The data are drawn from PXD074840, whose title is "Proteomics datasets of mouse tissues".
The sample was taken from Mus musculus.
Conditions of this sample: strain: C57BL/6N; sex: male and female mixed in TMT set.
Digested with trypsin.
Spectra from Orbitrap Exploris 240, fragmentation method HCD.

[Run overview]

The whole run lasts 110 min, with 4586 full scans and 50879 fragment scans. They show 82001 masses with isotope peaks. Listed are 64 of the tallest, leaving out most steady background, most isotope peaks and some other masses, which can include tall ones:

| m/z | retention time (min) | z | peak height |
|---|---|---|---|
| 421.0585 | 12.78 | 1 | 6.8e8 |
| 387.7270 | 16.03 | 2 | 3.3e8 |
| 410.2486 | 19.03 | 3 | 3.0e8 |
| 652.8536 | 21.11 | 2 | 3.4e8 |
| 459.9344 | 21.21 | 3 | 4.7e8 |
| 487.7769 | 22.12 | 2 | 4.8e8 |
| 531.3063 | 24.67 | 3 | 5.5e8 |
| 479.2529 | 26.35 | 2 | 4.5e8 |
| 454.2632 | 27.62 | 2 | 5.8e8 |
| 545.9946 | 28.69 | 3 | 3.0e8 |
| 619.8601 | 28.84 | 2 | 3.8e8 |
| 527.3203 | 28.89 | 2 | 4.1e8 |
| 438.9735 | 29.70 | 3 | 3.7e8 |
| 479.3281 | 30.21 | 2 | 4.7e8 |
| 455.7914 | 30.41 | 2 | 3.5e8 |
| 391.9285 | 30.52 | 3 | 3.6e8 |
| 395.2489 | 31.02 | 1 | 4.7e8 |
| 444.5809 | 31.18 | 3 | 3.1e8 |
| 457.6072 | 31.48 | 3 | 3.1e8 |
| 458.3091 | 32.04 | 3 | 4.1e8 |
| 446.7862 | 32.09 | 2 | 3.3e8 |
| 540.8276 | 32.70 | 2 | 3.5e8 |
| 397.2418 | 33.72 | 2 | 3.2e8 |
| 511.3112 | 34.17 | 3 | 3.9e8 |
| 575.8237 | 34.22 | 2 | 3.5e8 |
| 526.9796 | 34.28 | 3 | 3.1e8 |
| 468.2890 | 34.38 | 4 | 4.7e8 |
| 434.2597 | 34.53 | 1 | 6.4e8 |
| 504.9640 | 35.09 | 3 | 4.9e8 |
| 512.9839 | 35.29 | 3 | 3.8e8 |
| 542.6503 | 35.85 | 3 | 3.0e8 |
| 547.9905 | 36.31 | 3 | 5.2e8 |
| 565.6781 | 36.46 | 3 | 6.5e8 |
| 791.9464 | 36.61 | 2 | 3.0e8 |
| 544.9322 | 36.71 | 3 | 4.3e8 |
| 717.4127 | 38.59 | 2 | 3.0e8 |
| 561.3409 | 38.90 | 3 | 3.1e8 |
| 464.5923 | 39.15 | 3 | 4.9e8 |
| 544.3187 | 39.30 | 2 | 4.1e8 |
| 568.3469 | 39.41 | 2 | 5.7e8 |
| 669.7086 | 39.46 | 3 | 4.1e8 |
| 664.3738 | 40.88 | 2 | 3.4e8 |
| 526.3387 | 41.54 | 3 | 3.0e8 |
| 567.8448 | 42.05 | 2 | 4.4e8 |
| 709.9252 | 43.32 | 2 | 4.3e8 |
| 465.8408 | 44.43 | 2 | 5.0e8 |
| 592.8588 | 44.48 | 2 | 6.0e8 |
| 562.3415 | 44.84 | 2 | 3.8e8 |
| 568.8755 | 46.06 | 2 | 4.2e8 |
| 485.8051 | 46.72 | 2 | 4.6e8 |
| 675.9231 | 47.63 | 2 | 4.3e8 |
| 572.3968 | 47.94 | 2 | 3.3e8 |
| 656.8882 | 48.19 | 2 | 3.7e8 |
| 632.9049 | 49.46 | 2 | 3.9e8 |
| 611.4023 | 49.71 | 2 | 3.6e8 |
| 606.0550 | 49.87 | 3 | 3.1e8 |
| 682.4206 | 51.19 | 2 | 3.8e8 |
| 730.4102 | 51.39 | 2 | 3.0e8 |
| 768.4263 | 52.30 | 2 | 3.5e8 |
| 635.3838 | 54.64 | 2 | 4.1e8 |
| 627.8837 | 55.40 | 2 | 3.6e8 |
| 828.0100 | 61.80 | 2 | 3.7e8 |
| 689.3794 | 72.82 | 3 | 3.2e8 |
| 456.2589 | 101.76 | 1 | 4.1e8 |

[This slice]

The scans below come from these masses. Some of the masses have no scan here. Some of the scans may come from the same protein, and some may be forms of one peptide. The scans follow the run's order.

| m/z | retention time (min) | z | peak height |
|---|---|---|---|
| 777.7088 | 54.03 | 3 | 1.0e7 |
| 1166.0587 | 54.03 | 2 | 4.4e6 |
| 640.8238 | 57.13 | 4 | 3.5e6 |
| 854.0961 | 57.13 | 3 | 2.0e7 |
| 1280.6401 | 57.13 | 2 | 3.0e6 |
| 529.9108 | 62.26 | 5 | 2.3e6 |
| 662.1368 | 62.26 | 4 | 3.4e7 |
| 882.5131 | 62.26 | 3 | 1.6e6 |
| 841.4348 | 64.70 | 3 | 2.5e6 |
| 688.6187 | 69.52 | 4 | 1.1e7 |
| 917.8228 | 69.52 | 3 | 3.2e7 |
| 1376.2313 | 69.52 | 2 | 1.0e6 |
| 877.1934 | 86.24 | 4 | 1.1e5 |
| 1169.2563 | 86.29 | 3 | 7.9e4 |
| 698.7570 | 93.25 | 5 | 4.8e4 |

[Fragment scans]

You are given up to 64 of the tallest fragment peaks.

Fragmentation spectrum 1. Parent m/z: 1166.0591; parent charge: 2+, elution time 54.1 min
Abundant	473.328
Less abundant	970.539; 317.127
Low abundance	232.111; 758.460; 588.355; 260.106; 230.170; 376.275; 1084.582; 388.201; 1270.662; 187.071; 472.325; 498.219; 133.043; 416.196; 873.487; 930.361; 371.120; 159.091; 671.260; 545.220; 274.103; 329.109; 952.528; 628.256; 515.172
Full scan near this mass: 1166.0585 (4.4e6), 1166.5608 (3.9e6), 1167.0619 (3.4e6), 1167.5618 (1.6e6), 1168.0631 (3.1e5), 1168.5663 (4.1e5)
Peptide call: C[Carbamidomethyl]VGVGESDGSIWNPDGIDPK[TMT6plex] 99%
From: Glutamate dehydrogenase 1, mitochondrial (Glud1, P26443)
Peaks accounted for:
| m/z | ion |
|---|---|
| 376.28 | y1 |
| 473.33 | y2 |
| 588.36 | y3 |
| 758.46 | y5 |
| 873.49 | y6 |
| 970.54 | y7 |
| 1084.58 | y8 |
| 1270.66 | y9 |
| 260.11 | b2 |
| 317.13 | b3 |
| 416.20 | b4 |
| 952.53 | y7-H2O |
| 930.36 | b10-H2O |
| 133.04 | a1 |
| 232.11 | a2 |
| 388.20 | a4 |
| 187.07 | internal GE |
| 274.10 | internal GES |
| 498.22 | internal PDGID |
| 159.09 | W immonium |
| 230.17 | whole tag |

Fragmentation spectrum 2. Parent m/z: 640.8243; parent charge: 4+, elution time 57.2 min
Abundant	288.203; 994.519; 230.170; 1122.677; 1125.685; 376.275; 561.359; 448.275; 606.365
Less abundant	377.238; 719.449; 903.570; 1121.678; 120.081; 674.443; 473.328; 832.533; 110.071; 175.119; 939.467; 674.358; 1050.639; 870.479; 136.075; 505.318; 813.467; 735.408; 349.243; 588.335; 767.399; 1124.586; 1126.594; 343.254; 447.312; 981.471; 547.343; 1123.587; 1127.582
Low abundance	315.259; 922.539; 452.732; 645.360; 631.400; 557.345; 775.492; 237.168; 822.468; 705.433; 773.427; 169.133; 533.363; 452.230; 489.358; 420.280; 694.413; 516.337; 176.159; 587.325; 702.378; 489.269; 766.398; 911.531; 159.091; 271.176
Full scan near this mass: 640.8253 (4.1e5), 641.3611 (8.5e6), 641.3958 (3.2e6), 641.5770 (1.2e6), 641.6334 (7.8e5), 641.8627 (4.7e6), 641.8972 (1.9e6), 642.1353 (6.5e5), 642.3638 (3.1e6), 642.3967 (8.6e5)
Relative to scan 1, this peptide measures about 229.16 Da heavier. Recurring here: scan 1's y1 and y2. Shifted by that mass: that scan's b2 to 489.27, b4 to 645.36.
Peptide call: [TMT6plex]-C[Carbamidomethyl]VGVGESDGSIWNPDGIDPK[TMT6plex] 90%
From: Glutamate dehydrogenase 1, mitochondrial (Glud1, P26443)
Peaks accounted for:
| m/z | ion |
|---|---|
| 376.28 | y1 |
| 473.33 | y2 |
| 237.17 | y2^2 |
| 489.27 | b2 |
| 645.36 | b4 |
| 702.38 | b5 |
| 159.09 | W immonium |
| 230.17 | whole tag |
Likely also present: [TMT6plex]-MGAVFMDAPVSGGVGAAR/3 at m/z 641.33, with y1 175.12, y7 587.33, b4 588.34, y8 674.36, b5 735.41, y9 773.43, y10 870.48, b7 981.47

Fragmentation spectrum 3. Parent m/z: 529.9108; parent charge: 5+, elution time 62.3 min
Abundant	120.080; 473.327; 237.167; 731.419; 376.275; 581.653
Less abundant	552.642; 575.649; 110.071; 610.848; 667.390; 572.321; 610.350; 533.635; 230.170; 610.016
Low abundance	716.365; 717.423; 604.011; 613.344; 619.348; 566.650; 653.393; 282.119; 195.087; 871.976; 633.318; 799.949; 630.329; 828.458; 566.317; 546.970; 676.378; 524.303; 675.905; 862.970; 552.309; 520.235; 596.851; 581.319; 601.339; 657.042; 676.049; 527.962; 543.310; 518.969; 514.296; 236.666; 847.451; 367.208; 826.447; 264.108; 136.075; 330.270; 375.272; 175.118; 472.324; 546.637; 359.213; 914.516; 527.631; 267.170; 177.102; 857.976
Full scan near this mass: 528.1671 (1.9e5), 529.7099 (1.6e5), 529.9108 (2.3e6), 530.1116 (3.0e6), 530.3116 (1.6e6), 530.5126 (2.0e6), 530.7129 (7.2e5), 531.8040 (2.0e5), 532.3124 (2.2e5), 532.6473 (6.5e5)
Peptide call: [TMT6plex]-ELEDFK[TMT6plex]LQHGSILGFPK[TMT6plex] 99%
From: Glutamate dehydrogenase 1, mitochondrial (Glud1, P26443)
Peaks accounted for:
| m/z | ion |
|---|---|
| 376.28 | y1 |
| 473.33 | y2 |
| 237.17 | y2^2 |
| 359.21 | b1 |
| 601.34 | b3 |
| 716.37 | b4 |
| 610.85 | b6^2 |
| 667.39 | b7^2 |
| 731.42 | b8^2 |
| 799.95 | b9^2 |
| 533.64 | b9^3 |
| 828.46 | b10^2 |
| 552.64 | b10^3 |
| 871.98 | b11^2 |
| 581.65 | b11^3 |
| 619.35 | b12^3 |
| 657.04 | b13^3 |
| 676.05 | b14^3 |
| 862.97 | b11-H2O^2 |
| 195.09 | internal HG |
| 264.11 | internal HGS-H2O |
| 282.12 | internal HGS |
| 110.07 | H immonium |
| 120.08 | F immonium |
| 230.17 | whole tag |
| 676.38 | b14^3 M+1 |

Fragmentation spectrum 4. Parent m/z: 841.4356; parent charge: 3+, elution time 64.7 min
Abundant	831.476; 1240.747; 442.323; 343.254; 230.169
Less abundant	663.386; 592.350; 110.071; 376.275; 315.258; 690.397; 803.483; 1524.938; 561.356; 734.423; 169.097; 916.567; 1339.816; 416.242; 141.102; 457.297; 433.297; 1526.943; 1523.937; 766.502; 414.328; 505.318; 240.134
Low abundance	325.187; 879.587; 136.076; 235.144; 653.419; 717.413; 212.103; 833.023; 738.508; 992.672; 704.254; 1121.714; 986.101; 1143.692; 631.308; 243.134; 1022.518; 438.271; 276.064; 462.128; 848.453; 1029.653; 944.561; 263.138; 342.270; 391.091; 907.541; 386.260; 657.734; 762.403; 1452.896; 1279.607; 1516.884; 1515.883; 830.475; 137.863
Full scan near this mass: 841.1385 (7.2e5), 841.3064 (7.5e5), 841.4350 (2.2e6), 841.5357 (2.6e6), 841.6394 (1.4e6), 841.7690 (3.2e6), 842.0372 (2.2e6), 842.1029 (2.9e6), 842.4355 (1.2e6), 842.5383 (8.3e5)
Peptide call: VYEGSILEADC[Carbamidomethyl]DILIPAASEK[TMT6plex] 90%
From: Glutamate dehydrogenase 1, mitochondrial (Glud1, P26443)
Peaks accounted for:
| m/z | ion |
|---|---|
| 376.28 | y1 |
| 505.32 | y2 |
| 592.35 | y3 |
| 663.39 | y4 |
| 734.42 | y5 |
| 831.48 | y6 |
| 416.24 | y6^2 |
| 944.56 | y7 |
| 263.14 | b2 |
| 762.40 | b7 |
| 631.31 | b6-H2O |
| 235.14 | a2 |
| 240.13 | internal PAA |
| 391.09 | internal DC[Carbamidomethyl]D |
| 462.13 | internal ADC[Carbamidomethyl]D |
| 136.08 | Y immonium |
| 230.17 | whole tag |

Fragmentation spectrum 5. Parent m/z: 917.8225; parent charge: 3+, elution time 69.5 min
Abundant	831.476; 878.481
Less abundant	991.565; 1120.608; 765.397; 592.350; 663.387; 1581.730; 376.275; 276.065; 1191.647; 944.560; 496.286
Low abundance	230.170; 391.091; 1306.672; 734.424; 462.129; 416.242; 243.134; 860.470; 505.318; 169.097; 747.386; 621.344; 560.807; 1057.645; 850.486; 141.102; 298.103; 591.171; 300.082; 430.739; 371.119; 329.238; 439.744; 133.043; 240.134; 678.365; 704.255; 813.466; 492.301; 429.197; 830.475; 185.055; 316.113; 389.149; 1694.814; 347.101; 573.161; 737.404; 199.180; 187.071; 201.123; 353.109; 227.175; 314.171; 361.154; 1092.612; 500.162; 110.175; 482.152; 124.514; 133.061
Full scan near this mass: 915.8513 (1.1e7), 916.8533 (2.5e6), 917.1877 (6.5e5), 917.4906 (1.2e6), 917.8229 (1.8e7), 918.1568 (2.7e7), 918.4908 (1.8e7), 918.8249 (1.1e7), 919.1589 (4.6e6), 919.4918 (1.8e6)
Compared with scan 4, the neutral mass is about 229.16 Da heavier. The peaks in common include scan 4's y1, y2, y3, y4, y5, y6, y6^2 and y7. Moved by the same mass: that scan's b2 to 492.30, b7 to 991.57.
Peptide call: [TMT6plex]-VYEGSILEADC[Carbamidomethyl]DILIPAASEK[TMT6plex] 99%
From: Glutamate dehydrogenase 1, mitochondrial (Glud1, P26443)
Peaks accounted for:
| m/z | ion |
|---|---|
| 376.28 | y1 |
| 505.32 | y2 |
| 592.35 | y3 |
| 663.39 | y4 |
| 734.42 | y5 |
| 831.48 | y6 |
| 416.24 | y6^2 |
| 944.56 | y7 |
| 1057.65 | y8 |
| 329.24 | b1 |
| 492.30 | b2 |
| 621.34 | b3 |
| 678.37 | b4 |
| 765.40 | b5 |
| 878.48 | b6 |
| 991.57 | b7 |
| 1120.61 | b8 |
| 1191.65 | b9 |
| 1306.67 | b10 |
| 1581.73 | b12 |
| 1694.81 | b13 |
| 813.47 | y6-H2O |
| 747.39 | b5-H2O |
| 860.47 | b6-H2O |
| 737.40 | a5 |
| 850.49 | a6 |
| 1092.61 | a8 |
| 141.10 | internal PA-CO |
| 169.10 | internal PA |
| 187.07 | internal EG |
| 199.18 | internal IL-CO |
| 201.12 | internal SI |
| 227.18 | internal IL |
| 240.13 | internal PAA |
| 243.13 | internal LE |
| 276.07 | internal DC[Carbamidomethyl] |
| 298.10 | internal EAD-H2O |
| 314.17 | internal LEA |
| 316.11 | internal EAD |
| 347.10 | internal ADC[Carbamidomethyl] |
| 389.15 | internal C[Carbamidomethyl]DI |
| 391.09 | internal DC[Carbamidomethyl]D |
| 429.20 | internal LEAD |
| 462.13 | internal ADC[Carbamidomethyl]D |
| 133.04 | C(cam) immonium |
| 230.17 | whole tag |

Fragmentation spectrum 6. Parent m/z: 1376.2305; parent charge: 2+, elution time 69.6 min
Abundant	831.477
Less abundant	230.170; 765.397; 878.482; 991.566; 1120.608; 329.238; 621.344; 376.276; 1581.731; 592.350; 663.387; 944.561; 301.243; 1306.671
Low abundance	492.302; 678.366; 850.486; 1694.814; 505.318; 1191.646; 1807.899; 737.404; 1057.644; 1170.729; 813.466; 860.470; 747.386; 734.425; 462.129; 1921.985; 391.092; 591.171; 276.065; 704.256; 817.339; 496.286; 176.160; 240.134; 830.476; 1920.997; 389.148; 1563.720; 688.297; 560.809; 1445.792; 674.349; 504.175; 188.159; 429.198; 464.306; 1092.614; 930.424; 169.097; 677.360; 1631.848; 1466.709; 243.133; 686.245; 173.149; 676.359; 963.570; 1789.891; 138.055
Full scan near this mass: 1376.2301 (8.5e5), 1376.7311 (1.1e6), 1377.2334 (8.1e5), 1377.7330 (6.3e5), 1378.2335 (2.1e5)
The same neutral mass as scan 5, in a different charge state and at about the same time. The peaks in common include that scan's y1, y2, y3, y4, y5, y6, y7 and y8.
Peptide call: [TMT6plex]-VYEGSILEADC[Carbamidomethyl]DILIPAASEK[TMT6plex] 99%
From: Glutamate dehydrogenase 1, mitochondrial (Glud1, P26443)
Peaks accounted for:
| m/z | ion |
|---|---|
| 376.28 | y1 |
| 505.32 | y2 |
| 592.35 | y3 |
| 663.39 | y4 |
| 734.43 | y5 |
| 831.48 | y6 |
| 944.56 | y7 |
| 1057.64 | y8 |
| 1170.73 | y9 |
| 1445.79 | y11 |
| 1631.85 | y13 |
| 329.24 | b1 |
| 492.30 | b2 |
| 621.34 | b3 |
| 678.37 | b4 |
| 765.40 | b5 |
| 878.48 | b6 |
| 991.57 | b7 |
| 1120.61 | b8 |
| 1191.65 | b9 |
| 1306.67 | b10 |
| 1466.71 | b11 |
| 1581.73 | b12 |
| 1694.81 | b13 |
| 1807.90 | b14 |
| 1921.00 | b15 |
| 813.47 | y6-H2O |
| 747.39 | b5-H2O |
| 860.47 | b6-H2O |
| 1563.72 | b12-H2O |
| 1789.89 | b14-H2O |
| 301.24 | a1 |
| 464.31 | a2 |
| 737.40 | a5 |
| 850.49 | a6 |
| 963.57 | a7 |
| 1092.61 | a8 |
| 169.10 | internal PA |
| 240.13 | internal PAA |
| 243.13 | internal LE |
| 276.07 | internal DC[Carbamidomethyl] |
| 389.15 | internal C[Carbamidomethyl]DI |
| 391.09 | internal DC[Carbamidomethyl]D |
| 429.20 | internal LEAD |
| 462.13 | internal ADC[Carbamidomethyl]D |
| 504.18 | internal DC[Carbamidomethyl]DI |
| 230.17 | whole tag |
| 1921.99 | b15 M+1 |

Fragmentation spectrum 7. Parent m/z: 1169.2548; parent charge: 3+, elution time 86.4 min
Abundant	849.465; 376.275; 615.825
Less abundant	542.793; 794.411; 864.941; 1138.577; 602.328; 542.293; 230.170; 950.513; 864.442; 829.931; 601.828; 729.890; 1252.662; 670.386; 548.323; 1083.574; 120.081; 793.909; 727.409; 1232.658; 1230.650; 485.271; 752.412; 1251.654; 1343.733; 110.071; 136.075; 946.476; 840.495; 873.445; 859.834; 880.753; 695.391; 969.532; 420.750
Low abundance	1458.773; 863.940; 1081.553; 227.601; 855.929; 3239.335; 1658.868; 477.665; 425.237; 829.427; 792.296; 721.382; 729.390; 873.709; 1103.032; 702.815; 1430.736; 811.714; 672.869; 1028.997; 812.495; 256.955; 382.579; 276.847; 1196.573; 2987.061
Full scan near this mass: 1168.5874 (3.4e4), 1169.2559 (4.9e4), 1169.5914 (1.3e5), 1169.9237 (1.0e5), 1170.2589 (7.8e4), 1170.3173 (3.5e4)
Peptide call: [TMT6plex]-GVFHGIENFINEASYM[Oxidation]SILGMTPGFGDK[TMT6plex] 99%
From: Glutamate dehydrogenase 1, mitochondrial (Glud1, P26443)
Peaks accounted for:
| m/z | ion |
|---|---|
| 376.28 | y1 |
| 548.32 | y3 |
| 695.39 | y4 |
| 752.41 | y5 |
| 849.47 | y6 |
| 425.24 | y6^2 |
| 950.51 | y7 |
| 1081.55 | y8 |
| 1138.58 | y9 |
| 1251.65 | y10 |
| 670.39 | b4 |
| 727.41 | b5 |
| 840.50 | b6 |
| 420.75 | b6^2 |
| 969.53 | b7 |
| 485.27 | b7^2 |
| 1083.57 | b8 |
| 542.29 | b8^2 |
| 1230.65 | b9 |
| 615.83 | b9^2 |
| 1343.73 | b10 |
| 729.39 | b11^2 |
| 793.91 | b12^2 |
| 829.43 | b13^2 |
| 863.94 | b14-H2O^2 |
| 812.50 | a6 |
| 110.07 | H immonium |
| 120.08 | F immonium |
| 136.08 | Y immonium |
| 230.17 | whole tag |
| 794.41 | b12^2 M+1 |
| 1252.66 | y10 M+1 |

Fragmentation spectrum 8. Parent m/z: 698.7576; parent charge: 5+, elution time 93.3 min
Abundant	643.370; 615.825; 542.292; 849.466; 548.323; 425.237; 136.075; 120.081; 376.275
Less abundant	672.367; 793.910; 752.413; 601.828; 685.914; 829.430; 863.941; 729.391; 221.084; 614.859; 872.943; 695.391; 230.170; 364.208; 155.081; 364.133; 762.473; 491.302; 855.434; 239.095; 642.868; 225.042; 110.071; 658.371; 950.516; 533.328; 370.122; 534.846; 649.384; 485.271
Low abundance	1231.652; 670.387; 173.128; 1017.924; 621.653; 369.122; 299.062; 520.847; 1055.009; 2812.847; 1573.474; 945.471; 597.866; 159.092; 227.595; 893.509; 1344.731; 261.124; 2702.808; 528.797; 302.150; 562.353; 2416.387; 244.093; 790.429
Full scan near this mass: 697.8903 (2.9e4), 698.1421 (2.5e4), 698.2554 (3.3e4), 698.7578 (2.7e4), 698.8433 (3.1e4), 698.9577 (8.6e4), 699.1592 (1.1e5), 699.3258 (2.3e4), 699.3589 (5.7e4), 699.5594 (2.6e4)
Against scan 7, this peptide measures about 15.99 Da lighter. Shared peaks include that scan's b13^2, y1, y3, y4, y5, y6, y6^2 and y7.
Peptide call: [TMT6plex]-GVFHGIENFINEASYMSILGMTPGFGDK[TMT6plex] 99%
From: Glutamate dehydrogenase 1, mitochondrial (Glud1, P26443)
Peaks accounted for:
| m/z | ion |
|---|---|
| 376.28 | y1 |
| 491.30 | y2 |
| 548.32 | y3 |
| 695.39 | y4 |
| 752.41 | y5 |
| 849.47 | y6 |
| 425.24 | y6^2 |
| 950.52 | y7 |
| 533.33 | b3 |
| 670.39 | b4 |
| 364.21 | b5^2 |
| 485.27 | b7^2 |
| 542.29 | b8^2 |
| 615.83 | b9^2 |
| 672.37 | b10^2 |
| 729.39 | b11^2 |
| 793.91 | b12^2 |
| 829.43 | b13^2 |
| 872.94 | b14^2 |
| 863.94 | b14-H2O^2 |
| 945.47 | b15-H2O^2 |
| 1055.01 | b17-NH3^2 |
| 155.08 | internal PG |
| 244.09 | internal EN |
| 302.15 | internal LGM |
| 110.07 | H immonium |
| 120.08 | F immonium |
| 136.08 | Y immonium |
| 230.17 | whole tag |

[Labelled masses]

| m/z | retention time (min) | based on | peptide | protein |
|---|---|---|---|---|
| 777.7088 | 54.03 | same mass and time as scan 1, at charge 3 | C[Carbamidomethyl]VGVGESDGSIWNPDGIDPK[TMT6plex] | Glud1 |
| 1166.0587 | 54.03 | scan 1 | C[Carbamidomethyl]VGVGESDGSIWNPDGIDPK[TMT6plex] | Glud1 |
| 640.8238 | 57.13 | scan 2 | [TMT6plex]-C[Carbamidomethyl]VGVGESDGSIWNPDGIDPK[TMT6plex] | Glud1 |
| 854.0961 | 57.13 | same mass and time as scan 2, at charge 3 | [TMT6plex]-C[Carbamidomethyl]VGVGESDGSIWNPDGIDPK[TMT6plex] | Glud1 |
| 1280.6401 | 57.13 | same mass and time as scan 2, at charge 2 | [TMT6plex]-C[Carbamidomethyl]VGVGESDGSIWNPDGIDPK[TMT6plex] | Glud1 |
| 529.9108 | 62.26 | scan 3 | [TMT6plex]-ELEDFK[TMT6plex]LQHGSILGFPK[TMT6plex] | Glud1 |
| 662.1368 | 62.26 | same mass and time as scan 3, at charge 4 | [TMT6plex]-ELEDFK[TMT6plex]LQHGSILGFPK[TMT6plex] | Glud1 |
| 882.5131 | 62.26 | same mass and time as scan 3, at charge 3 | [TMT6plex]-ELEDFK[TMT6plex]LQHGSILGFPK[TMT6plex] | Glud1 |
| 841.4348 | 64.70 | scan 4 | VYEGSILEADC[Carbamidomethyl]DILIPAASEK[TMT6plex] | Glud1 |
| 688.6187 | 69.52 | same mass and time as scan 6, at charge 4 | [TMT6plex]-VYEGSILEADC[Carbamidomethyl]DILIPAASEK[TMT6plex] | Glud1 |
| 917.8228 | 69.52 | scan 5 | [TMT6plex]-VYEGSILEADC[Carbamidomethyl]DILIPAASEK[TMT6plex] | Glud1 |
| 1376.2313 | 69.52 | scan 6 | [TMT6plex]-VYEGSILEADC[Carbamidomethyl]DILIPAASEK[TMT6plex] | Glud1 |
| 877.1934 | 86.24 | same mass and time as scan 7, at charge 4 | [TMT6plex]-GVFHGIENFINEASYM[Oxidation]SILGMTPGFGDK[TMT6plex] | Glud1 |
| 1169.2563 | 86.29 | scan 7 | [TMT6plex]-GVFHGIENFINEASYM[Oxidation]SILGMTPGFGDK[TMT6plex] | Glud1 |
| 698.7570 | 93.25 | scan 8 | [TMT6plex]-GVFHGIENFINEASYMSILGMTPGFGDK[TMT6plex] | Glud1 |

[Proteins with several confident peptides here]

- Scans 1, 2, 3, 4, 5, 6, 7 and 8: 4 peptides of Glutamate dehydrogenase 1, mitochondrial (Glud1, P26443). These scans cover residues 275-302, 327-363 and 366-386 of its 558 residues.